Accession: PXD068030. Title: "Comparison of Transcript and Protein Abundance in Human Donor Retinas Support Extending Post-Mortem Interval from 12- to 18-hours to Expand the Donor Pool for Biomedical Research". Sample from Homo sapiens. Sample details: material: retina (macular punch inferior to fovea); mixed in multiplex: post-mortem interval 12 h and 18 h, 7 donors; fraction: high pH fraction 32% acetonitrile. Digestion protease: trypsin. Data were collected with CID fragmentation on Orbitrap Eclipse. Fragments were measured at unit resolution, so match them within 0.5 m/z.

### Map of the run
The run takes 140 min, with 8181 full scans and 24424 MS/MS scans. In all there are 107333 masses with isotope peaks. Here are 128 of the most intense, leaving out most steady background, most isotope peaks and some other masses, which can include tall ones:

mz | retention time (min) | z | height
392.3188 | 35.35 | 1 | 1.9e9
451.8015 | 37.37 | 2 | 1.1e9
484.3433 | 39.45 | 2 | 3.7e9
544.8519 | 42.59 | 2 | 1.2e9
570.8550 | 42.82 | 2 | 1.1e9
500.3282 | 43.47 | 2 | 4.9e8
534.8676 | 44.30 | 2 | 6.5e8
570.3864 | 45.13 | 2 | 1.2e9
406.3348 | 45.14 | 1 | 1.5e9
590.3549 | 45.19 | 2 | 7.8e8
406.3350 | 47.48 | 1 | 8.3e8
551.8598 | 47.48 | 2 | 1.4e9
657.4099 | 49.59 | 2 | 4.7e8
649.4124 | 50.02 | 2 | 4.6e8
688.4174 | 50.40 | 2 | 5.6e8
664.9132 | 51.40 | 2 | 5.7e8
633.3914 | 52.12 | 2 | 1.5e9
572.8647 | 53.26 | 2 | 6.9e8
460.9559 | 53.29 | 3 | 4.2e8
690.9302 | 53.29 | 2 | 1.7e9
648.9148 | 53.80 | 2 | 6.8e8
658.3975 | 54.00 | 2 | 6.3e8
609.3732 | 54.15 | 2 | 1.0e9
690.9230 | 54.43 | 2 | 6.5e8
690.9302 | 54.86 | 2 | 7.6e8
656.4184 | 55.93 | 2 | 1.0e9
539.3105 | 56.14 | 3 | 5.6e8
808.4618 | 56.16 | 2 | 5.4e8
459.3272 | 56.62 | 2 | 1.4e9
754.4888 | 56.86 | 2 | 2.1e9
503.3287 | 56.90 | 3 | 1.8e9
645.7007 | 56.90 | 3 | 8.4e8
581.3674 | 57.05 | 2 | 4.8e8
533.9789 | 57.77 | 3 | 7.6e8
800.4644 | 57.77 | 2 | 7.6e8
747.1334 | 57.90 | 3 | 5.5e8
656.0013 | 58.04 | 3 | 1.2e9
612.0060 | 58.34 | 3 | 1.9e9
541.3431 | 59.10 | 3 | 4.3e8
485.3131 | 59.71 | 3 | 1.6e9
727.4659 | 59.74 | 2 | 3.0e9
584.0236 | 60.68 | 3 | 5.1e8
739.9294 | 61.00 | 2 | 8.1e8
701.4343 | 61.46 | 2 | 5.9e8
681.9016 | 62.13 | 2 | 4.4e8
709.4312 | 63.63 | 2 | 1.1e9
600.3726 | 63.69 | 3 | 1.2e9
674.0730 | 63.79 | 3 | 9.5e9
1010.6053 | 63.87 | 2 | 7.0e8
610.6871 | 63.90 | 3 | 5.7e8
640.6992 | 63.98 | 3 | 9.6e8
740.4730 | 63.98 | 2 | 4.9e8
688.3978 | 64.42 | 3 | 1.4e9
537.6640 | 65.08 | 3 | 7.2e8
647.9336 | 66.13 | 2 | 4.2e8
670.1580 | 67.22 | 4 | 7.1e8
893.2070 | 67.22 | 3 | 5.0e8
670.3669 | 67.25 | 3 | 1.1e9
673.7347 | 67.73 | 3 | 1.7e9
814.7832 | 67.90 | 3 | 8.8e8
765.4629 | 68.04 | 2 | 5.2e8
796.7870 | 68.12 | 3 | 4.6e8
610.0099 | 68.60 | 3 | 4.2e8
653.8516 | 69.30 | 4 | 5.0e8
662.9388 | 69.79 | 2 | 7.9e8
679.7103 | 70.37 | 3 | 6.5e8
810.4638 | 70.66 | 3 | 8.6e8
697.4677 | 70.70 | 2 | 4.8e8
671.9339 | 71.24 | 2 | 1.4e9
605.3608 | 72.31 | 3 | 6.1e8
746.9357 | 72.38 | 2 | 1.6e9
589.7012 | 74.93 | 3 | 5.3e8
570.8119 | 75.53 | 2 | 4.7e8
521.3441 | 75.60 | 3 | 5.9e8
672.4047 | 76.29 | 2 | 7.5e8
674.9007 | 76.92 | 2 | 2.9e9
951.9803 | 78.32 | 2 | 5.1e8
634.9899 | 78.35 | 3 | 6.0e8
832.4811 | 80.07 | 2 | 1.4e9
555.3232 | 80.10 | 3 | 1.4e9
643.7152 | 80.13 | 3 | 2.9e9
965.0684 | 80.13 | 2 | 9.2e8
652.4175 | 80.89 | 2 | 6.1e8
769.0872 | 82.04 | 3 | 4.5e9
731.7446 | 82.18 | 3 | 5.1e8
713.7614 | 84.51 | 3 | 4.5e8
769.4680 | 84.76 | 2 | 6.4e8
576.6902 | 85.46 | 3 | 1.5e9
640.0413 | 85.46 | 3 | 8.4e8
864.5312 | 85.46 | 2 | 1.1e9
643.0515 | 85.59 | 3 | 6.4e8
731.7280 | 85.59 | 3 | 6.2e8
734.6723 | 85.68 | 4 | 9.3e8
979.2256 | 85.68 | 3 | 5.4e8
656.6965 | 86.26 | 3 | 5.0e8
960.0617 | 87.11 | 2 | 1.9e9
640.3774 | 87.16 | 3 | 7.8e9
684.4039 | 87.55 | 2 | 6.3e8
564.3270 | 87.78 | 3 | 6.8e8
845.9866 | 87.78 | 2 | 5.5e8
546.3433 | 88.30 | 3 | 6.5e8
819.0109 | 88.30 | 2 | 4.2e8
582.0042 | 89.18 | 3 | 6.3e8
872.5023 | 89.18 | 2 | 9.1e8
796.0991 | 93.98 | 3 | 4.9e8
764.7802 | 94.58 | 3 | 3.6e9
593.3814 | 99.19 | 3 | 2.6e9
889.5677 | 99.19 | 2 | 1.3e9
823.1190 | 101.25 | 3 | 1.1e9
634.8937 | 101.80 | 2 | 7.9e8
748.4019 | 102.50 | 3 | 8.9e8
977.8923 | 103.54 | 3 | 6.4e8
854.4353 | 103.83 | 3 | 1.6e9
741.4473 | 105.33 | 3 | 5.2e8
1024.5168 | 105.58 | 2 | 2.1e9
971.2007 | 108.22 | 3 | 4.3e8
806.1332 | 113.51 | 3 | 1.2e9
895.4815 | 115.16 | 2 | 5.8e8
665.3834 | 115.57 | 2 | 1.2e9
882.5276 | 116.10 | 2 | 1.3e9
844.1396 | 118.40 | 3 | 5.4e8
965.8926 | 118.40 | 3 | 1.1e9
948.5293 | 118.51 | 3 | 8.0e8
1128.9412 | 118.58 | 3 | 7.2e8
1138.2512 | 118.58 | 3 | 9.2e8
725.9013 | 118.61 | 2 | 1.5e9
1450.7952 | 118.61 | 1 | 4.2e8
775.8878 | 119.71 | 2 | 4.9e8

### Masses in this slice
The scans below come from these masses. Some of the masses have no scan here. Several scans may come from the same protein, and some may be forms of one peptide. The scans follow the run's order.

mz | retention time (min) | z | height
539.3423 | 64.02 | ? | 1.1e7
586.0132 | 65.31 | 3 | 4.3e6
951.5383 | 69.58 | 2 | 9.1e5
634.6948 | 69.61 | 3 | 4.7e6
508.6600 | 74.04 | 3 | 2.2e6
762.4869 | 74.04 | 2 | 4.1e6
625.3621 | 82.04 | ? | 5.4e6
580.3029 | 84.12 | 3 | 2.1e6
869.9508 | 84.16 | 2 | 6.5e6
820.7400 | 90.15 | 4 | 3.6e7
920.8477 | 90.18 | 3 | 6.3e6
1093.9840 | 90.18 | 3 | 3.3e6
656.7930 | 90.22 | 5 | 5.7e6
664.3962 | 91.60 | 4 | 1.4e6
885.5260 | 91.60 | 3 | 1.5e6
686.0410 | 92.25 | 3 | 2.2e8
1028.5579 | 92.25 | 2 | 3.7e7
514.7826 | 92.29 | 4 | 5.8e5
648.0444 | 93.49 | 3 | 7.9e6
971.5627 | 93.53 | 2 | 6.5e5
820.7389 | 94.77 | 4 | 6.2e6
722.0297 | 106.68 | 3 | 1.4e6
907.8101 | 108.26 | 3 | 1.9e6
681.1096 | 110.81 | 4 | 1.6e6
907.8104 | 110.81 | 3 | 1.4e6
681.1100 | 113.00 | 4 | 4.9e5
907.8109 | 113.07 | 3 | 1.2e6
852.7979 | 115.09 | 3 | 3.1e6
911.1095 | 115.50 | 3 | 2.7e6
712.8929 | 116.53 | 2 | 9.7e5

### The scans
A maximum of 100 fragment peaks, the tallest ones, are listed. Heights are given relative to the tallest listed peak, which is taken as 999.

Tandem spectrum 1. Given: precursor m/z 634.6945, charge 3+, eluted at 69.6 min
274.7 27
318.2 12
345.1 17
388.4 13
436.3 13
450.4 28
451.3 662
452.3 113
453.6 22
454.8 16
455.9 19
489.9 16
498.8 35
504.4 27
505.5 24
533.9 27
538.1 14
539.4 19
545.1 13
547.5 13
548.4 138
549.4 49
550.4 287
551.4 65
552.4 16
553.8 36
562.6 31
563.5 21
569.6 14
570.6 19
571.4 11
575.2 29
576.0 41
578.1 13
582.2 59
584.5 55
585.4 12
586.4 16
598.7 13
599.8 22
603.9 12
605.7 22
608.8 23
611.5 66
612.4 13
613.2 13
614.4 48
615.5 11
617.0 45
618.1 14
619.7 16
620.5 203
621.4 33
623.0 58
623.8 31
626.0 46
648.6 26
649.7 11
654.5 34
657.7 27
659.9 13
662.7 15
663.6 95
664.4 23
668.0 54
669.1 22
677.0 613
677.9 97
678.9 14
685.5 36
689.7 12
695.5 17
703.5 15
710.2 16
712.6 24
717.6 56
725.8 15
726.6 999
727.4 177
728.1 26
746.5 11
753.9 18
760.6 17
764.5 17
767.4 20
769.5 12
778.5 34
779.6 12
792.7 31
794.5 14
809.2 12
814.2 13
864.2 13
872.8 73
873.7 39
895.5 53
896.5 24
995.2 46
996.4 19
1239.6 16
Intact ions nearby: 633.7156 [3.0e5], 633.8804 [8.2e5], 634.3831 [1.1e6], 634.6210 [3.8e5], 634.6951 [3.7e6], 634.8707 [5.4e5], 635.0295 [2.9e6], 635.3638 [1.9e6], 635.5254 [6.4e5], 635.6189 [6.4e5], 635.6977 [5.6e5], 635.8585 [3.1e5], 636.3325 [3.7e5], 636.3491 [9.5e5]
Sequences that fit:
  (tmtpro)-MSMLQTQDLVK(tmtpro)	99%
Protein: Delta(3,5)-Delta(2,4)-dienoyl-CoA isomerase, mitochondrial (ECH1, Q13011)
Marked peaks:
  451.3 y1
  452.3 y1 iso1
  498.8 b6²⁺
  504.4 y6²⁺
  550.4 y2
  551.4 y2 iso1
  620.5 b8²⁺
  654.5 b3
  663.6 y3
  664.4 y3 iso1
  677.0 b9²⁺
  726.6 b10²⁺
  767.4 b4
  778.5 y4
  779.6 y4 iso1
  895.5 b5
  896.5 b5 iso1

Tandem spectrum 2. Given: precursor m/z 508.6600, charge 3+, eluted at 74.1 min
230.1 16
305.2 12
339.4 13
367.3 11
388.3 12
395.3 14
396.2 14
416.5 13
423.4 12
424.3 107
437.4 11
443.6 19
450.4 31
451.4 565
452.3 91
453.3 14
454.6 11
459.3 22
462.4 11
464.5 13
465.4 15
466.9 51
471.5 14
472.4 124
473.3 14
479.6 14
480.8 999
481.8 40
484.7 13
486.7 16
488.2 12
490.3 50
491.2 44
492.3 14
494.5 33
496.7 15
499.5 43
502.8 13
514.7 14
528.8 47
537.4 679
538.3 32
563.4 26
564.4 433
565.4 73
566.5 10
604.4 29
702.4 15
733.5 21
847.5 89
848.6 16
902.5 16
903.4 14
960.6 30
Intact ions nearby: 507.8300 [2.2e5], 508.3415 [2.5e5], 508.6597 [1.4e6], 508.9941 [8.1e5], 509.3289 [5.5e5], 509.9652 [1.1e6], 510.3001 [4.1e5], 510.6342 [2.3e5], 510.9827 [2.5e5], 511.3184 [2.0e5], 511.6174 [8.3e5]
Sequences that fit:
  (tmtpro)-SVLENLIK(tmtpro)	99%
Protein: Unconventional myosin-Vb (MYO5B, Q9ULV0)
Marked peaks:
  424.3 b5²⁺
  451.4 y1
  452.3 y1 iso1
  480.8 b6²⁺
  537.4 b7²⁺
  564.4 y2
  565.4 y2 iso1
  604.4 b3
  733.5 b4
  847.5 b5
  848.6 b5 iso1
  960.6 b6

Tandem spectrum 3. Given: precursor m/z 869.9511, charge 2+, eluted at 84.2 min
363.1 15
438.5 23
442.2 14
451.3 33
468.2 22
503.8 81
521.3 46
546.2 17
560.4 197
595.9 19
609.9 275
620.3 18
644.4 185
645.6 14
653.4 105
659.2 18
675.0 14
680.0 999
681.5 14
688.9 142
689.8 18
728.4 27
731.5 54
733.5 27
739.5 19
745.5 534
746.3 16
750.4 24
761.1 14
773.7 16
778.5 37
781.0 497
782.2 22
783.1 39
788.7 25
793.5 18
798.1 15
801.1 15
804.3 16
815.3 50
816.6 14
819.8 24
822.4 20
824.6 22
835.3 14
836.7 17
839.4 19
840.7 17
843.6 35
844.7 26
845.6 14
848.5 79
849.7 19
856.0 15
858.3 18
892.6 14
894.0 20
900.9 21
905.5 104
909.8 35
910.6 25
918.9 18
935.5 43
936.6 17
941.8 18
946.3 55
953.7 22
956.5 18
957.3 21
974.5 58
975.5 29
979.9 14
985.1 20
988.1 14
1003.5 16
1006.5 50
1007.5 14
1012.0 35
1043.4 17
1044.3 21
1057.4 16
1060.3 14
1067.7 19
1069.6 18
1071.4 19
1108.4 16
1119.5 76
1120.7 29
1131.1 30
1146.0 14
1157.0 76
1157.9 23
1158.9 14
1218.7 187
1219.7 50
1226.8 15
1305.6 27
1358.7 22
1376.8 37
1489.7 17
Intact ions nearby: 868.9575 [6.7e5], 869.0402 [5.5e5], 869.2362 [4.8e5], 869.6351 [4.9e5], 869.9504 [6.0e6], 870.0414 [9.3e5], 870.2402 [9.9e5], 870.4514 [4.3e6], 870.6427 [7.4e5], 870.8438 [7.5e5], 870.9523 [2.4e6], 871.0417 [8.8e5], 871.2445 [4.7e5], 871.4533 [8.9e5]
Sequences that fit:
  (tmtpro)-HC(cam)GYLALVSALAC(cam)	99%
Protein: ATP-dependent 6-phosphofructokinase, platelet type (PFKP, Q01813)
Marked peaks:
  503.8 b6²⁺
  521.3 y5
  560.4 b7²⁺
  609.9 b8²⁺
  644.4 b9-H2O²⁺
  653.4 b9²⁺
  680.0 b10-H2O²⁺
  688.9 b10²⁺
  733.5 y7
  745.5 b11²⁺
  781.0 b12²⁺
  822.4 b4
  935.5 b5
  936.6 b5 iso1
  1006.5 b6
  1007.5 b6 iso1
  1218.7 b8
  1219.7 b8 iso1
  1305.6 b9
  1358.7 b10-H2O
  1376.8 b10

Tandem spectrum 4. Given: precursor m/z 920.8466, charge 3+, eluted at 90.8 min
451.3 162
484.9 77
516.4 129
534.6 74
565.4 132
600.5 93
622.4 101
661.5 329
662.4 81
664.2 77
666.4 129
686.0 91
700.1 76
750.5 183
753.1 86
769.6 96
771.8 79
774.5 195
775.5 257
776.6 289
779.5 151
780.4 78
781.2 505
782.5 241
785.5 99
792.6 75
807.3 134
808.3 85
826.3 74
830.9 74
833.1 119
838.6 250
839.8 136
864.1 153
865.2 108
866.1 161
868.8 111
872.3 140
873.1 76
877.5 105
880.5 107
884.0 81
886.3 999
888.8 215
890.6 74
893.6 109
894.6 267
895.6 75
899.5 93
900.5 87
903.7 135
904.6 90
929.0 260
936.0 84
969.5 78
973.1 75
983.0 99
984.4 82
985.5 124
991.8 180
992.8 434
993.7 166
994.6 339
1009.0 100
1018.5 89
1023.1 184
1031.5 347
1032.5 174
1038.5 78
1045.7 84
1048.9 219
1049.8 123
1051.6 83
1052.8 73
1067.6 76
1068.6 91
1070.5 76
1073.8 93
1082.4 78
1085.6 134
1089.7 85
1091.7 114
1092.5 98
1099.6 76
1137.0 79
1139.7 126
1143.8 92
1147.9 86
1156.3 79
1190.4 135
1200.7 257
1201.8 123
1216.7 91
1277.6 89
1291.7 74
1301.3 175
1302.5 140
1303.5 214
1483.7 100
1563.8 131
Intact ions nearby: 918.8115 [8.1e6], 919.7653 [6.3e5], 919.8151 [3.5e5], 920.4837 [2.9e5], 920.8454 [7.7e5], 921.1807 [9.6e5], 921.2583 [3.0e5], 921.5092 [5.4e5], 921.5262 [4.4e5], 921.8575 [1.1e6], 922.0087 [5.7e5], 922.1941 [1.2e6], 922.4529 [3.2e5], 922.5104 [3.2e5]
Sequences that fit:
  (tmtpro)-AVFYNSVN(deam)GIIFVHDLTNK(tmtpro)	98%
Protein: Rab-like protein 3 (RABL3, Q5HYI8)
Marked peaks:
  451.3 y1
  516.4 y6²⁺
  565.4 y2
  622.4 b3
  666.4 y3
  686.0 b10²⁺
  779.5 y4
  780.4 y4 iso1
  781.2 y11²⁺
  785.5 b4
  838.6 y12²⁺
  894.6 y5
  895.6 y5 iso1
  899.5 b5
  969.5 b6-NH3
  991.8 b15²⁺
  1031.5 y6
  1032.5 y6 iso1
  1067.6 b7-H2O
  1068.6 b7-NH3
  1085.6 b7
  1143.8 y17²⁺
  1200.7 b8
  1201.8 b8 iso1
  1277.6 y8
  1483.7 b11

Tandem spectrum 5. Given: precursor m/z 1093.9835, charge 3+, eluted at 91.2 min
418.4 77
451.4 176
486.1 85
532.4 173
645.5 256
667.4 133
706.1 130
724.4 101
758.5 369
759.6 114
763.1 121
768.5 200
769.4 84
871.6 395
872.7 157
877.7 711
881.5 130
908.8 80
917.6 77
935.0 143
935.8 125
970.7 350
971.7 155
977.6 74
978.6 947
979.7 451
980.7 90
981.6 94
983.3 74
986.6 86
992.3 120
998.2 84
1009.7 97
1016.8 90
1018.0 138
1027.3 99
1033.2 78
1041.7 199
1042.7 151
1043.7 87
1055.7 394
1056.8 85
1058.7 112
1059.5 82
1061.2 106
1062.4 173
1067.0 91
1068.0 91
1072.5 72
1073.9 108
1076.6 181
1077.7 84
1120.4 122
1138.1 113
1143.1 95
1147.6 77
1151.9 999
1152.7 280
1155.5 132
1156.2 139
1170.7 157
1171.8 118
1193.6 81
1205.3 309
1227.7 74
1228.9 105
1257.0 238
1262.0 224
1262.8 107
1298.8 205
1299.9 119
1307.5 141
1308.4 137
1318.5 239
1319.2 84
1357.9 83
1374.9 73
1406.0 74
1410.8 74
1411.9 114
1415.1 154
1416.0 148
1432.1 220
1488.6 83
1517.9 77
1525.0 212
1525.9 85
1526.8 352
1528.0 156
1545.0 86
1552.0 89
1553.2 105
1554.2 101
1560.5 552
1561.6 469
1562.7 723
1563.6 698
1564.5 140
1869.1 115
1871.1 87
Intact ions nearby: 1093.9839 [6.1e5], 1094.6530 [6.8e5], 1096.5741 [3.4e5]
Sequences that fit:
  (tmtpro)-LNIIIVAEGAIDTQNK(tmtpro)PITSEK(tmtpro)	99%
Protein: ATP-dependent 6-phosphofructokinase, platelet type (PFKP, Q01813)
Marked peaks:
  418.4 b1
  451.4 y1
  532.4 b2
  645.5 b3
  667.4 y3
  706.1 y7²⁺
  758.5 b4
  759.6 b4 iso1
  763.1 y8²⁺
  768.5 y4
  769.4 y4 iso1
  871.6 b5
  872.7 b5 iso1
  877.7 y10²⁺
  881.5 y5
  935.0 y11²⁺
  970.7 b6
  971.7 b6 iso1
  978.6 y6
  979.7 y6 iso1
  1027.3 y13²⁺
  1041.7 b7
  1042.7 b7 iso1
  1055.7 y14²⁺
  1120.4 y15²⁺
  1151.9 b16²⁺
  1170.7 b8
  1171.8 b8 iso1
  1205.3 y17²⁺
  1227.7 b9
  1257.0 b18²⁺
  1262.0 y18²⁺
  1298.8 b10
  1299.9 b10 iso1
  1307.5 b19²⁺
  1318.5 y19²⁺
  1374.9 y20²⁺
  1410.8 y7
  1411.9 b11
  1432.1 y21²⁺
  1525.0 y8
  1525.9 y8 iso1
  1869.1 y11

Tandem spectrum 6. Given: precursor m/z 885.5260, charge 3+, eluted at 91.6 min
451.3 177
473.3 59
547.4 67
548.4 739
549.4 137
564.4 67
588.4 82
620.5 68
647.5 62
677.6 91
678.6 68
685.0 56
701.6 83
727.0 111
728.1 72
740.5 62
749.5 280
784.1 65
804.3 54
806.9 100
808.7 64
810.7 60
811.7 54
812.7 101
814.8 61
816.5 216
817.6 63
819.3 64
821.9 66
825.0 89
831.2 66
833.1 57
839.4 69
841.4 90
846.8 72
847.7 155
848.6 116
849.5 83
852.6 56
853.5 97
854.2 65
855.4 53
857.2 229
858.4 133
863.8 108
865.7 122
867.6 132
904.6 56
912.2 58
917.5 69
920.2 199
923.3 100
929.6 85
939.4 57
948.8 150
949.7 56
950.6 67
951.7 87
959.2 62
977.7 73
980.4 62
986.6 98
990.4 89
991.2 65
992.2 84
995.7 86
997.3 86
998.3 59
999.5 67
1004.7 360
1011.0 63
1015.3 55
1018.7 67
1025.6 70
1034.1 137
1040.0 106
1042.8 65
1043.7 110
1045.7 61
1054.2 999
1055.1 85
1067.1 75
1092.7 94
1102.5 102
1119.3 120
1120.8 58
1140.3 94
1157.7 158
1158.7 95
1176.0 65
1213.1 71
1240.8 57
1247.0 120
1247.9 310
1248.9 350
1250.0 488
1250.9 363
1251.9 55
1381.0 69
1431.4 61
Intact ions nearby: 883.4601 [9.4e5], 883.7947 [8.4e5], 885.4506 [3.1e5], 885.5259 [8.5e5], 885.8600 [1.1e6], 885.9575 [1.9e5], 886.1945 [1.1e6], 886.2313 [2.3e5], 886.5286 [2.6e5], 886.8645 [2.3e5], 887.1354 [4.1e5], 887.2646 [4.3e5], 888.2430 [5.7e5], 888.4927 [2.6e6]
Sequences that fit:
  (tmtpro)-LGILDLLDEEC(cam)K(tmtpro)VPK(tmtpro)	99%
Protein: Unconventional myosin-Vb (MYO5B, Q9ULV0)
Marked peaks:
  451.3 y1
  548.4 y2
  549.4 y2 iso1
  588.4 b3
  647.5 y3
  701.6 b4
  749.5 y7²⁺
  806.9 y8²⁺
  816.5 b5
  817.6 b5 iso1
  863.8 y9²⁺
  920.2 y10²⁺
  929.6 b6
  977.7 y11²⁺
  995.7 b12-H2O²⁺
  1004.7 b12²⁺
  1034.1 y12²⁺
  1042.8 b7
  1054.2 b13²⁺
  1102.5 b14²⁺
  1119.3 y14²⁺
  1157.7 b8
  1158.7 b8 iso1

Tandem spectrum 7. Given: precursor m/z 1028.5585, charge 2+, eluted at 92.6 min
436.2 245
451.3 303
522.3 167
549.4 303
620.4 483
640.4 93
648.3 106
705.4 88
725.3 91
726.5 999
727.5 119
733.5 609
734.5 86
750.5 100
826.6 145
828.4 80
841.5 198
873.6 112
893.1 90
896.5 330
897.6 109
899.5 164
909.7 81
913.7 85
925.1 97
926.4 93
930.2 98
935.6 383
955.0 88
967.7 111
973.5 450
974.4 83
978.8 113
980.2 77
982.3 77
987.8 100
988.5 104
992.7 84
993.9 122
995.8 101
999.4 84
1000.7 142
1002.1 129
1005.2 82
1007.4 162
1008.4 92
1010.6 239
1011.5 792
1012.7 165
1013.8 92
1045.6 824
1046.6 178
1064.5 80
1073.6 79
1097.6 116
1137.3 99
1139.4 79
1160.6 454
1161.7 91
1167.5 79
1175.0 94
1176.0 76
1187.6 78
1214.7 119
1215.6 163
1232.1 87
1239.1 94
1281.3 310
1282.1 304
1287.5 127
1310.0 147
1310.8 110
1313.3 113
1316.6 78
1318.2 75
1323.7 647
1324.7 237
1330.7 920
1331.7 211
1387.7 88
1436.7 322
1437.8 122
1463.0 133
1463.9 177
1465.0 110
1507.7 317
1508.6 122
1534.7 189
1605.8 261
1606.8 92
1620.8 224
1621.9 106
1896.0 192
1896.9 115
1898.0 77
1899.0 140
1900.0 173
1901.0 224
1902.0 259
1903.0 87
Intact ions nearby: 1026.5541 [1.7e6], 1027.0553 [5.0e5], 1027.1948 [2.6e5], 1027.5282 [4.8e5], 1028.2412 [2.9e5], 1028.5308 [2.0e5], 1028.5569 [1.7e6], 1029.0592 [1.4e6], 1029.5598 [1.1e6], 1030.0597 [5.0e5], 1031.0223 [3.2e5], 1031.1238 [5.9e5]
Sequences that fit:
  (tmtpro)-MLAIYDGFDGFAK(tmtpro)	99%
Protein: ATP-dependent 6-phosphofructokinase, platelet type (PFKP, Q01813)
Marked peaks:
  436.2 b1
  451.3 y1
  522.3 y2
  549.4 b2
  620.4 b3
  705.4 a4
  726.5 y4
  727.5 y4 iso1
  733.5 b4
  734.5 b4 iso1
  841.5 y5
  896.5 b5
  897.6 b5 iso1
  988.5 y6
  1011.5 b6
  1012.7 b6 iso1
  1045.6 y7
  1046.6 y7 iso1
  1160.6 y8
  1161.7 y8 iso1
  1187.6 a8
  1215.6 b8
  1323.7 y9
  1324.7 y9 iso1
  1330.7 b9
  1331.7 b9 iso1
  1387.7 b10
  1436.7 y10
  1437.8 y10 iso1
  1507.7 y11
  1508.6 y11 iso1
  1534.7 b11
  1605.8 b12
  1606.8 b12 iso1
  1620.8 y12
  1621.9 y12 iso1

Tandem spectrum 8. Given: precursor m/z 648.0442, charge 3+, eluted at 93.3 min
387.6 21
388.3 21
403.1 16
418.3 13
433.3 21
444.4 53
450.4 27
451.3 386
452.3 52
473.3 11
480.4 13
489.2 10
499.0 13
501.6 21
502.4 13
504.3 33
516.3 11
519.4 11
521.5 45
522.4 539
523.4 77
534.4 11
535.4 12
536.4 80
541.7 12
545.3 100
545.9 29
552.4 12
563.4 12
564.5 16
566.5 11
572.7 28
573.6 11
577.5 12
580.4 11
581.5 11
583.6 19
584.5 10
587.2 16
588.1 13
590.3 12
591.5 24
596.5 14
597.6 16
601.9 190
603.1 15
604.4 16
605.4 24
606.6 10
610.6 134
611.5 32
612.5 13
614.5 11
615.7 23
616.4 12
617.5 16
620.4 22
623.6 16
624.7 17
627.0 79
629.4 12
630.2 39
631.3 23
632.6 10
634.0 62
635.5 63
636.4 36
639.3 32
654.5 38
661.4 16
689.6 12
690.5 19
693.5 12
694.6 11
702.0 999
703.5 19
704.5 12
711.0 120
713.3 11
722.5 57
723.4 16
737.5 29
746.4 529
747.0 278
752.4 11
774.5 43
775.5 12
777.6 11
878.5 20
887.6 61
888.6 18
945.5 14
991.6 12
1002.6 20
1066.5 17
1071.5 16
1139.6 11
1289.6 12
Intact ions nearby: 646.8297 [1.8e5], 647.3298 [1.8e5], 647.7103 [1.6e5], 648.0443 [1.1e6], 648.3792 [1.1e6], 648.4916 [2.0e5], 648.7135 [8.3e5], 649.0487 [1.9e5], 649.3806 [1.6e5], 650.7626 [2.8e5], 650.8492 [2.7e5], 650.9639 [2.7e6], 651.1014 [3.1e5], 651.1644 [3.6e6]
Sequences that fit:
  (tmtpro)-AVDALIDSMSLAK(tmtpro)	99%
Protein: X-ray repair cross-complementing protein 5 (XRCC5, P13010)
Marked peaks:
  433.3 y1-H2O
  444.4 b6²⁺
  451.3 y1
  452.3 y1 iso1
  504.3 y2-H2O
  522.4 y2
  523.4 y2 iso1
  536.4 b8-H2O²⁺
  545.3 b8²⁺
  601.9 b9-H2O²⁺
  610.6 b9²⁺
  635.5 y3
  654.5 b10²⁺
  702.0 b11-H2O²⁺
  711.0 b11²⁺
  722.5 y4
  723.4 y4 iso1
  737.5 b12-H2O²⁺
  746.4 b12²⁺
  774.5 b5
  775.5 b5 iso1
  887.6 b6
  888.6 b6 iso1

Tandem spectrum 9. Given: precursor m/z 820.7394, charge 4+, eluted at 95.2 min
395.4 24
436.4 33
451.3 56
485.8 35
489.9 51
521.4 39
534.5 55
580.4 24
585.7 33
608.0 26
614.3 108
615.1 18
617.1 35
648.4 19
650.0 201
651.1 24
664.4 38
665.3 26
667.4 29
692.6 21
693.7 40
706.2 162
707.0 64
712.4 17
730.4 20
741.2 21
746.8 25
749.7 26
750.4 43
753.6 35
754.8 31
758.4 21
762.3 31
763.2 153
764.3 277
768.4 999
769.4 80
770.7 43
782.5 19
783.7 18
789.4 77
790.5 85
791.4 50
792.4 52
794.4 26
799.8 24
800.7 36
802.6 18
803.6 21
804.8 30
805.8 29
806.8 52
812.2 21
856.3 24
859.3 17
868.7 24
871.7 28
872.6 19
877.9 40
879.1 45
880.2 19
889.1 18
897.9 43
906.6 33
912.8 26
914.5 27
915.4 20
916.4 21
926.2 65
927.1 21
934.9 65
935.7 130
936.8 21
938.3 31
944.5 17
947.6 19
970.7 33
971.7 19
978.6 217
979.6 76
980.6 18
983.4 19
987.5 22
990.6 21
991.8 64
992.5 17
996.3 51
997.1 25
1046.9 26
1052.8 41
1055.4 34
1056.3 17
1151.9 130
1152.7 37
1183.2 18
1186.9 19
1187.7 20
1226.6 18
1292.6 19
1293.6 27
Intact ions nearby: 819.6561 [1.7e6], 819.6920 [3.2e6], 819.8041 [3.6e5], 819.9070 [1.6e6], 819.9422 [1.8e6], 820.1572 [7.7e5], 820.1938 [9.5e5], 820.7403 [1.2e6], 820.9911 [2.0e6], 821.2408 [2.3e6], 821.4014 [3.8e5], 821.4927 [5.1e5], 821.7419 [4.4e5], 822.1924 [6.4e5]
The same neutral mass as scan 5, at another charge, but 4 min later. Recurring here: scan 5's b6, b16²⁺, y1, y3, y4, y6, y7²⁺ and y8²⁺.
Sequences that fit:
  (tmtpro)-LNIIIVAEGAIDTQNK(tmtpro)PITSEK(tmtpro)	99%
Protein: ATP-dependent 6-phosphofructokinase, platelet type (PFKP, Q01813)
Marked peaks:
  451.3 y1
  580.4 y2
  614.3 b9²⁺
  650.0 b10²⁺
  667.4 y3
  706.2 y7²⁺
  758.4 b4
  763.2 y8²⁺
  764.3 b12²⁺
  768.4 y4
  769.4 y4 iso1
  871.7 b5
  872.6 b5 iso1
  935.7 b15²⁺
  970.7 b6
  971.7 b6 iso1
  978.6 y6
  979.6 y6 iso1
  1151.9 b16²⁺

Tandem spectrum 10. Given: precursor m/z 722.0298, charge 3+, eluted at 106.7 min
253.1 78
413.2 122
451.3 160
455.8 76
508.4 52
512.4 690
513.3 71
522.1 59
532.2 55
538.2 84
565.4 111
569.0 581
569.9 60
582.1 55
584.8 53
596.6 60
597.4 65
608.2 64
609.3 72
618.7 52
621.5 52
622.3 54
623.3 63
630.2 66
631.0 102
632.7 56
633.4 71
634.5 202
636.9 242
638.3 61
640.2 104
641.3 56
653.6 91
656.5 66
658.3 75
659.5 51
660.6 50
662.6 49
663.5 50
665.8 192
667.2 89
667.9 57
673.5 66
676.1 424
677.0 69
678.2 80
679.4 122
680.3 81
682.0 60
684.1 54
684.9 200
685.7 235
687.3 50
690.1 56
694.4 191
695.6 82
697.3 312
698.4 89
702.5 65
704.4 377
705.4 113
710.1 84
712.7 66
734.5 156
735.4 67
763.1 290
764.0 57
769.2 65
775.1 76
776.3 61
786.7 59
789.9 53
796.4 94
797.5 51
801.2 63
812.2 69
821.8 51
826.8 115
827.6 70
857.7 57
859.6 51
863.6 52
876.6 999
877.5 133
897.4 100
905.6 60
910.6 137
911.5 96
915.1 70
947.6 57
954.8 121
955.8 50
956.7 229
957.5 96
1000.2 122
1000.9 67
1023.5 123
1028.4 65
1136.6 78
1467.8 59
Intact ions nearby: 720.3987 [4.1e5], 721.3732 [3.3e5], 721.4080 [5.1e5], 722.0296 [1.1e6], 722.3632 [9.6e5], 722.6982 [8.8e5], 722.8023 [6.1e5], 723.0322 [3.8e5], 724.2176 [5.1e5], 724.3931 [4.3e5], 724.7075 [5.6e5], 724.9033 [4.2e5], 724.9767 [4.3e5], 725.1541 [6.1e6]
Sequences that fit:
  (tmtpro)-QEAYNLLMTVGQVC(cam)SF	99%
Protein: Ras GTPase-activating protein 1 (RASA1, P20936)
Marked peaks:
  253.1 y2
  413.2 y3
  512.4 y4
  513.3 y4 iso1
  569.0 b7²⁺
  622.3 y5-H2O
  623.3 y5-NH3
  633.4 b3
  634.5 b8²⁺
  640.2 y5
  641.3 y5 iso1
  676.1 b9-H2O²⁺
  679.4 y6-H2O
  684.9 b9²⁺
  697.3 y6
  698.4 y6 iso1
  734.5 b10²⁺
  763.1 b11²⁺
  796.4 y7 or b4
  826.8 b12²⁺
  876.6 b13²⁺
  897.4 y8
  910.6 b5
  911.5 b5 iso1
  956.7 b14²⁺
  1000.2 b15²⁺
  1023.5 b6
  1028.4 y9
  1136.6 b7
  1467.8 b10

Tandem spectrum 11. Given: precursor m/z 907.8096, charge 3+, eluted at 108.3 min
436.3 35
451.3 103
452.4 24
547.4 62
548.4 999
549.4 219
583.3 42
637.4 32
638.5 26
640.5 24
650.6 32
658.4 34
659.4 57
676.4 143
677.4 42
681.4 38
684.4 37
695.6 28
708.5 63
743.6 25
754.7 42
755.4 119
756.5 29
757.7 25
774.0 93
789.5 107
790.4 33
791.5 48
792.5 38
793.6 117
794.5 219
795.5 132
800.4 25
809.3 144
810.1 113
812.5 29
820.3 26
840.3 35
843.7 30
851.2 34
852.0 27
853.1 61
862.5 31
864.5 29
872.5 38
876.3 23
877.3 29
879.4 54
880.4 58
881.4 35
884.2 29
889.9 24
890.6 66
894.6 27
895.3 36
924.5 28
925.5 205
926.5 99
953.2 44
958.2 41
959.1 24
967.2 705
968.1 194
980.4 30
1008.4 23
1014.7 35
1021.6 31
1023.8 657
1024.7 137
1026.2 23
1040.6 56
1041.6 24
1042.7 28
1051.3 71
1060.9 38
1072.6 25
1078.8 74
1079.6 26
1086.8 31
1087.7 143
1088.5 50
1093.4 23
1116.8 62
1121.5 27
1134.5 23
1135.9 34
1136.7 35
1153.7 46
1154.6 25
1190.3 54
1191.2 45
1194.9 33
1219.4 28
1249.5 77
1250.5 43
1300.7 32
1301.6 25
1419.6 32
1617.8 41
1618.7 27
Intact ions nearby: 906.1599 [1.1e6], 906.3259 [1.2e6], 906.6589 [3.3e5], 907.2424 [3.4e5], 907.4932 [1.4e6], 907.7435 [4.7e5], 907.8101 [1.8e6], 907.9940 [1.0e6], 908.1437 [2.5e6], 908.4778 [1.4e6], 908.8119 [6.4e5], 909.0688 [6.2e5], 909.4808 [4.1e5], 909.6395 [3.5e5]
Sequences that fit:
  (tmtpro)-MFTAGIDLM(ox)DMASDILQPK(tmtpro)	95%
  (tmtpro)-MFTAGIDLMDM(ox)ASDILQPK(tmtpro)	5%
Same sequence; the site is what is uncertain.
Protein: Delta(3,5)-Delta(2,4)-dienoyl-CoA isomerase, mitochondrial (ECH1, Q13011)
Marked peaks under the best match:
  436.3 b1
  451.3 y1
  452.4 y1 iso1
  548.4 y2
  549.4 y2 iso1
  583.3 b2
  658.4 y3-H2O
  659.4 y3-NH3
  676.4 y3
  677.4 y3 iso1
  684.4 b3
  755.4 b4
  756.5 b4 iso1
  774.0 b11²⁺
  789.5 y4
  790.4 y4 iso1
  794.5 b5-H2O
  795.5 b5-H2O iso1
  809.3 b12²⁺
  812.5 b5
  925.5 b6
  926.5 b6 iso1
  967.2 b15²⁺
  1023.8 b16²⁺
  1040.6 b7
  1041.6 b7 iso1
  1087.7 b17²⁺
  1153.7 b8
  1154.6 b8 iso1
  1300.7 b9
  1301.6 b9 iso1
  1617.8 b12
  1618.7 b12 iso1

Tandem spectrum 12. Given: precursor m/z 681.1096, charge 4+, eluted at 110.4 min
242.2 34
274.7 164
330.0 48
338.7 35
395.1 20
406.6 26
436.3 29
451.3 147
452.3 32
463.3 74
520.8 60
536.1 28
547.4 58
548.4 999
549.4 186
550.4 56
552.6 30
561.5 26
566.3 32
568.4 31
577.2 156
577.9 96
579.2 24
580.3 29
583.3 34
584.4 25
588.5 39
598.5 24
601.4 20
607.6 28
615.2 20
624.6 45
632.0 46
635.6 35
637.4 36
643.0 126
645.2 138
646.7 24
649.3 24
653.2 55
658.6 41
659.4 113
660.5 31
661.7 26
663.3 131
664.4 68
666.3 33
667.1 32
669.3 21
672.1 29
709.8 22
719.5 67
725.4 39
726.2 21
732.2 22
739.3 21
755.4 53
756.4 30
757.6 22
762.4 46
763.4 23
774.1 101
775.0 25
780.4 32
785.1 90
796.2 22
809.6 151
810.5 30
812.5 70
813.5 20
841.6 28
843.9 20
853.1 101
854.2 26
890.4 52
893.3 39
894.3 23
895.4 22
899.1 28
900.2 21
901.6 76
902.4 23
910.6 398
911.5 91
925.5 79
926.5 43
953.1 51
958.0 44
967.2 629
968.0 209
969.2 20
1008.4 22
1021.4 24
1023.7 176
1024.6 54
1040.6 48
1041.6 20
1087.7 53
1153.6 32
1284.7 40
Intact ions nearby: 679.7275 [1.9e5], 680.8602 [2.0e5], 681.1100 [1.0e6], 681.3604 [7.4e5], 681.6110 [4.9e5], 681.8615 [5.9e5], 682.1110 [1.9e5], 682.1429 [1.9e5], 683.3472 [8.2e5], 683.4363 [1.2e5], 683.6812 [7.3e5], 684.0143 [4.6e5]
Same neutral mass as scan 11, in a different charge state, but 2 min later. A modification may sit on another residue here, which would move the fragments between the two sites. The peaks in common include that scan's b7, b8, b11²⁺, b12²⁺, b15²⁺, b16²⁺, y1 and y2.
Sequences that fit:
  (tmtpro)-MFTAGIDLMDM(ox)ASDILQPK(tmtpro)	98%
Protein: Delta(3,5)-Delta(2,4)-dienoyl-CoA isomerase, mitochondrial (ECH1, Q13011)
Marked peaks:
  274.7 y2²⁺
  436.3 b1
  451.3 y1
  452.3 y1 iso1
  548.4 y2
  549.4 y2 iso1
  583.3 b2
  643.0 b9²⁺
  659.4 y3-NH3
  660.5 y3-NH3 iso1
  755.4 b4
  756.4 b4 iso1
  774.1 b11²⁺
  785.1 y11²⁺
  809.6 b12²⁺
  812.5 b5
  813.5 b5 iso1
  853.1 b13²⁺
  910.6 b14²⁺
  925.5 b6
  926.5 b6 iso1
  967.2 b15²⁺
  1023.7 b16²⁺
  1040.6 b7
  1041.6 b7 iso1
  1153.6 b8
  1284.7 b9

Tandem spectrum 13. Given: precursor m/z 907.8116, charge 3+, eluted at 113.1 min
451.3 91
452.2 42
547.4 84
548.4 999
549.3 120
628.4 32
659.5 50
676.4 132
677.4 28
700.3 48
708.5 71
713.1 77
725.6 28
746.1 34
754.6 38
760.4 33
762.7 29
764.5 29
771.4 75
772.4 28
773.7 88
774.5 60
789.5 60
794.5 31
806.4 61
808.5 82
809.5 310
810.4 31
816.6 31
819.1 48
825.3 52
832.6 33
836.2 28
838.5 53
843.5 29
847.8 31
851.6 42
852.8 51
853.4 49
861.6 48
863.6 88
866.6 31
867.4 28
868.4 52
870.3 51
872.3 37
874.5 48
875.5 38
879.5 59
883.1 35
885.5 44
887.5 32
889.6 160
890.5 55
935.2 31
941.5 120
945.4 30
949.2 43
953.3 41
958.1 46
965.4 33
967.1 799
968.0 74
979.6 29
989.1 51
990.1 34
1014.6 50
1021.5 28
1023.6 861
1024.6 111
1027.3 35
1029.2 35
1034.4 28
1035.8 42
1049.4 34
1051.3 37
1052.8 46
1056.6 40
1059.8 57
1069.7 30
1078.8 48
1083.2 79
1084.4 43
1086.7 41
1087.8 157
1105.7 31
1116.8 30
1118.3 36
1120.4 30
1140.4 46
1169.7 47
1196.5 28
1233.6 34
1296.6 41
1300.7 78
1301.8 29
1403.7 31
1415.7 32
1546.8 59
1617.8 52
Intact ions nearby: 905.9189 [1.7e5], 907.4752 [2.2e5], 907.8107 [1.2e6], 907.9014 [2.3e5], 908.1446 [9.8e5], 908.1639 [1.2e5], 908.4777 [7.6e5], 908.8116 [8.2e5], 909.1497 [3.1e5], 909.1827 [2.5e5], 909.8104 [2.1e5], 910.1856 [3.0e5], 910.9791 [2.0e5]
The same neutral mass as scan 12, at another charge, but 3 min later. A modification may sit on another residue here, which would move the fragments between the two sites. Recurring here: that scan's b11²⁺, b12²⁺, b15²⁺, b16²⁺, y1 and y2.
Sequences that fit:
  (tmtpro)-M(ox)FTAGIDLMDMASDILQPK(tmtpro)	99%
Protein: Delta(3,5)-Delta(2,4)-dienoyl-CoA isomerase, mitochondrial (ECH1, Q13011)
Marked peaks:
  451.3 y1
  548.4 y2
  549.3 y2 iso1
  659.5 y3-NH3
  676.4 y3
  677.4 y3 iso1
  700.3 b3
  771.4 b4
  772.4 b4 iso1
  773.7 b11²⁺
  789.5 y4
  809.5 b12²⁺
  941.5 b6
  967.1 b15²⁺
  1023.6 b16²⁺
  1056.6 b7
  1087.8 b17²⁺
  1169.7 b8
  1300.7 b9
  1301.8 b9 iso1
  1415.7 b10
  1546.8 b11
  1617.8 b12

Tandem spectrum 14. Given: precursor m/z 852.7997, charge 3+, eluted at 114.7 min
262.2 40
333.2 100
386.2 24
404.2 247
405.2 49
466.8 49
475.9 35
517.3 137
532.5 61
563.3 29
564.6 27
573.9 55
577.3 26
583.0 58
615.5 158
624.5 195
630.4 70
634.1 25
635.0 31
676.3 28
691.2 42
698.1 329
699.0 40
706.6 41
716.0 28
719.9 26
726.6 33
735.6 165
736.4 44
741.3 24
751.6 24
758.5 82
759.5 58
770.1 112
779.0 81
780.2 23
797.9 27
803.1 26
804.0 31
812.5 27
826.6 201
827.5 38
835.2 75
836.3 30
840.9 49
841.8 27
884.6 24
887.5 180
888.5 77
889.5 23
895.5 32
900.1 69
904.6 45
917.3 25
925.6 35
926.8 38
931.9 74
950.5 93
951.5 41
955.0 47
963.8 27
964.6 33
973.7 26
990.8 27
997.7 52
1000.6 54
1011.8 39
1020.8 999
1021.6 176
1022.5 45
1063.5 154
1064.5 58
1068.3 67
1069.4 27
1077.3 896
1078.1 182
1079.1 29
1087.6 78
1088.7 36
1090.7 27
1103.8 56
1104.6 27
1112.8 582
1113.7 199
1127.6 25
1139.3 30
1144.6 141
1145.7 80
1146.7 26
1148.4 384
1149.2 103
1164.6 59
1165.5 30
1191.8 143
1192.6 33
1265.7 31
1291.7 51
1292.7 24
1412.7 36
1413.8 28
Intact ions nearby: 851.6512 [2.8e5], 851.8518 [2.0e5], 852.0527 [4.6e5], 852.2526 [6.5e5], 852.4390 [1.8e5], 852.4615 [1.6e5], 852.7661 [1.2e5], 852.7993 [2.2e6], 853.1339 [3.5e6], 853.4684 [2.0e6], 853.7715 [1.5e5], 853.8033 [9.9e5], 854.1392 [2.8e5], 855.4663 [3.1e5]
Sequences that fit:
  (tmtpro)-TDSQTLLTTFGSLEQLIAASR	90%
Protein: DNA excision repair protein ERCC-1 (ERCC1, P07992)
Marked peaks:
  262.2 y2
  333.2 y3
  386.2 y4-H2O
  404.2 y4
  405.2 y4 iso1
  517.3 y5
  630.4 y6
  698.1 b10-H2O²⁺
  735.6 b11²⁺
  758.5 y7
  770.1 b12-H2O²⁺
  779.0 b12²⁺
  804.0 y15²⁺
  826.6 b13-H2O²⁺
  887.5 y8
  888.5 y8 iso1
  950.5 b6
  951.5 b6 iso1
  1000.6 y9
  1020.8 b16²⁺
  1063.5 b7
  1064.5 b7 iso1
  1077.3 b17²⁺
  1087.6 y10
  1088.7 y10 iso1
  1112.8 b18²⁺
  1144.6 y11
  1145.7 y11 iso1
  1148.4 b19²⁺
  1164.6 b8
  1165.5 b8 iso1
  1191.8 b20²⁺
  1265.7 b9
  1291.7 y12
  1292.7 y12 iso1
  1412.7 b10
  1413.8 b10 iso1

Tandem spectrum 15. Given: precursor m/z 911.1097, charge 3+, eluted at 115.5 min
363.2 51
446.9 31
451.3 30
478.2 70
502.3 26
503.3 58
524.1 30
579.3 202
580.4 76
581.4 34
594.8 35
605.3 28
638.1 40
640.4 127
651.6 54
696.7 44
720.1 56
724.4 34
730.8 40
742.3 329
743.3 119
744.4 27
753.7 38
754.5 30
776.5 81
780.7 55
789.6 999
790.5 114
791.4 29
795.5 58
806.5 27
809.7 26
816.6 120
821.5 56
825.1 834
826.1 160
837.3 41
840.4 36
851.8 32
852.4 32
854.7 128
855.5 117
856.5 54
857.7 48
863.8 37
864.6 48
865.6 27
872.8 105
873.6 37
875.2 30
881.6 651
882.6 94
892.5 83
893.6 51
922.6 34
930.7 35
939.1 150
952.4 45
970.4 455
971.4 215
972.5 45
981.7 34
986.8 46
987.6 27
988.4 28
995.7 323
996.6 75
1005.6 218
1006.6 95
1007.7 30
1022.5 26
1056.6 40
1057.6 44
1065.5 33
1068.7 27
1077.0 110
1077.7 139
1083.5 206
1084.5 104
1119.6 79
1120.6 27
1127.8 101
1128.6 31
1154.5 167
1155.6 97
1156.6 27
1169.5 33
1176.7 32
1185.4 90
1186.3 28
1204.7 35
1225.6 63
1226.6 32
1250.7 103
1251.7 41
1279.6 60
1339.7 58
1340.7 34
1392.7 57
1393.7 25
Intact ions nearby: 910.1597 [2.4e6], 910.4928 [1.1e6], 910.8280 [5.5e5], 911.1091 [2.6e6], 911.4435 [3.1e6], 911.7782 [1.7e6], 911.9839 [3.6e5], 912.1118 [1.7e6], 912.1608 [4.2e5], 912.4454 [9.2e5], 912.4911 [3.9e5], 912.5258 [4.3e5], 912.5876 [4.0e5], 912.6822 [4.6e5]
Sequences that fit:
  (tmtpro)-NWSEAINC(cam)LNAAIDIYTDMGR	99%
Protein: a variant or close relative of Beta-soluble NSF attachment protein (NAPB, Q9H115)
Marked peaks:
  363.2 y3
  478.2 y4
  579.3 y5
  580.4 y5 iso1
  605.3 b2
  640.4 b8²⁺
  724.4 y6-H2O
  742.3 y6
  743.3 y6 iso1
  789.6 b11²⁺
  821.5 b4
  825.1 b12²⁺
  855.5 y7
  856.5 y7 iso1
  872.8 b13-H2O²⁺
  881.6 b13²⁺
  892.5 b5
  893.6 b5 iso1
  939.1 b14²⁺
  952.4 y8-H2O
  970.4 y8
  971.4 y8 iso1
  995.7 b15²⁺
  1005.6 b6
  1006.6 b6 iso1
  1065.5 y9-H2O
  1077.0 b16²⁺
  1083.5 y9
  1084.5 y9 iso1
  1119.6 b7
  1120.6 b7 iso1
  1127.8 b17²⁺
  1154.5 y10
  1155.6 y10 iso1
  1185.4 b18²⁺
  1225.6 y11
  1226.6 y11 iso1
  1250.7 b19²⁺
  1279.6 b8
  1339.7 y12
  1340.7 y12 iso1
  1392.7 b9
  1393.7 b9 iso1

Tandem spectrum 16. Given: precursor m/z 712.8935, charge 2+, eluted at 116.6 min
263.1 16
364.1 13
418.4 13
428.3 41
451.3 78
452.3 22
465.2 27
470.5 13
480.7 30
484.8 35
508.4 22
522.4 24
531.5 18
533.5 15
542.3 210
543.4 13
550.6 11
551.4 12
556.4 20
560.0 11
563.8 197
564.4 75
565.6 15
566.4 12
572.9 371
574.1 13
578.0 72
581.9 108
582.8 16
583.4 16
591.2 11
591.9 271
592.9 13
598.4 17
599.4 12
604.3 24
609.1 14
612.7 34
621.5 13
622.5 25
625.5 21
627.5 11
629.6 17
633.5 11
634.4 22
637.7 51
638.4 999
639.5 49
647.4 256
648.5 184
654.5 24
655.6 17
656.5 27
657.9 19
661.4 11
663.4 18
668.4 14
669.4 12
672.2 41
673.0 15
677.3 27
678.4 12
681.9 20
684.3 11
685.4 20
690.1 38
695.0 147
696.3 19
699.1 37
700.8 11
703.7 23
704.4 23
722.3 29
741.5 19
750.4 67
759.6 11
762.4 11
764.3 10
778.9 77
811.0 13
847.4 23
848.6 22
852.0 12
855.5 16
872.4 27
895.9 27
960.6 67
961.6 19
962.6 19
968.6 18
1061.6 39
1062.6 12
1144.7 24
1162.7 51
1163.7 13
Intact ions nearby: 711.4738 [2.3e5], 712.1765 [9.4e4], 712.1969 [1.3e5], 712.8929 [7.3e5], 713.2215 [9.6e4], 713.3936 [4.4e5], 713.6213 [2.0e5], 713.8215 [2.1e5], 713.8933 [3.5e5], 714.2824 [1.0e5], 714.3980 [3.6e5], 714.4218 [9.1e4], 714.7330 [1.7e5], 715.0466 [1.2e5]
Sequences that fit:
  (tmtpro)-LDQWLTTML	90%
Protein: Beta-soluble NSF attachment protein (NAPB, Q9H115) (or a close relative)
Marked peaks:
  465.2 y4
  847.4 b4
  960.6 b5
  961.6 b5 iso1
  1061.6 b6
  1062.6 b6 iso1
  1144.7 b7-H2O
  1162.7 b7
  1163.7 b7 iso1

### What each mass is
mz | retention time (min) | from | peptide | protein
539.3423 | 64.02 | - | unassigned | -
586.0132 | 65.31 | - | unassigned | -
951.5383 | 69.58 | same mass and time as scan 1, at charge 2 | (tmtpro)-MSMLQTQDLVK(tmtpro) | ECH1
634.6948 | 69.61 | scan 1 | (tmtpro)-MSMLQTQDLVK(tmtpro) | ECH1
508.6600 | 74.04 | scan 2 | (tmtpro)-SVLENLIK(tmtpro) | MYO5B
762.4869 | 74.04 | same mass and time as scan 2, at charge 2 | (tmtpro)-SVLENLIK(tmtpro) | MYO5B
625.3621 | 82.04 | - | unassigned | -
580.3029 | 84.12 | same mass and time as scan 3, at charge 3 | (tmtpro)-HC(cam)GYLALVSALAC(cam) | PFKP
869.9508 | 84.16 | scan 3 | (tmtpro)-HC(cam)GYLALVSALAC(cam) | PFKP
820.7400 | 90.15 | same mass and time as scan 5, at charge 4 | (tmtpro)-LNIIIVAEGAIDTQNK(tmtpro)PITSEK(tmtpro) | PFKP
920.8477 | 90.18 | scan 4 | (tmtpro)-AVFYNSVN(deam)GIIFVHDLTNK(tmtpro) | RABL3
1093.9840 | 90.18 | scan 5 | (tmtpro)-LNIIIVAEGAIDTQNK(tmtpro)PITSEK(tmtpro) | PFKP
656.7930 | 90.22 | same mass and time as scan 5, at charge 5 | (tmtpro)-LNIIIVAEGAIDTQNK(tmtpro)PITSEK(tmtpro) | PFKP
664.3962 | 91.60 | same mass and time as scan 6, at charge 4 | (tmtpro)-LGILDLLDEEC(cam)K(tmtpro)VPK(tmtpro) | MYO5B
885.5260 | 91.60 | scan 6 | (tmtpro)-LGILDLLDEEC(cam)K(tmtpro)VPK(tmtpro) | MYO5B
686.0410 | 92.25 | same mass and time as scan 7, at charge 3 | (tmtpro)-MLAIYDGFDGFAK(tmtpro) | PFKP
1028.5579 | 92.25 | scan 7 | (tmtpro)-MLAIYDGFDGFAK(tmtpro) | PFKP
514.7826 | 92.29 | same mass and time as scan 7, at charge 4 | (tmtpro)-MLAIYDGFDGFAK(tmtpro) | PFKP
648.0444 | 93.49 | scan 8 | (tmtpro)-AVDALIDSMSLAK(tmtpro) | XRCC5
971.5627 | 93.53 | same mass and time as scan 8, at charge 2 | (tmtpro)-AVDALIDSMSLAK(tmtpro) | XRCC5
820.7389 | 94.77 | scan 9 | (tmtpro)-LNIIIVAEGAIDTQNK(tmtpro)PITSEK(tmtpro) | PFKP
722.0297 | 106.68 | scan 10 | (tmtpro)-QEAYNLLMTVGQVC(cam)SF | RASA1
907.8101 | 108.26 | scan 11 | (tmtpro)-MFTAGIDLM(ox)DMASDILQPK(tmtpro) (site uncertain) | ECH1
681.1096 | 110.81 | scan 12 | (tmtpro)-MFTAGIDLMDM(ox)ASDILQPK(tmtpro) | ECH1
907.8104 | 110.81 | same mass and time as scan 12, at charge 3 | (tmtpro)-MFTAGIDLMDM(ox)ASDILQPK(tmtpro) | ECH1
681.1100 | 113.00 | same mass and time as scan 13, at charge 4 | (tmtpro)-M(ox)FTAGIDLMDMASDILQPK(tmtpro) | ECH1
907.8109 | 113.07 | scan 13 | (tmtpro)-M(ox)FTAGIDLMDMASDILQPK(tmtpro) | ECH1
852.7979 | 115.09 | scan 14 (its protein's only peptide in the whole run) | (tmtpro)-TDSQTLLTTFGSLEQLIAASR | ERCC1 (rests on one peptide)
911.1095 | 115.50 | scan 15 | (tmtpro)-NWSEAINC(cam)LNAAIDIYTDMGR | a variant or close relative of NAPB
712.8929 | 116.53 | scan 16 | (tmtpro)-LDQWLTTML | NAPB (or a close relative)

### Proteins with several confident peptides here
- Scans 1, 11, 12 and 13: 2 peptides of Delta(3,5)-Delta(2,4)-dienoyl-CoA isomerase, mitochondrial (ECH1, Q13011). These scans cover residues 113-131 and 299-309 of its 328 residues.
- Scans 2 and 6: 2 peptides of Unconventional myosin-Vb (MYO5B, Q9ULV0). These scans cover residues 504-518 and 727-734 of its 1848 residues.
- Scans 3, 5, 7 and 9: 3 peptides of ATP-dependent 6-phosphofructokinase, platelet type (PFKP, Q01813). These scans cover residues 220-232, 266-287 and 443-455 of its 784 residues.
- Scans 15 and 16: 2 peptides of Beta-soluble NSF attachment protein (NAPB, Q9H115) or of its close relatives.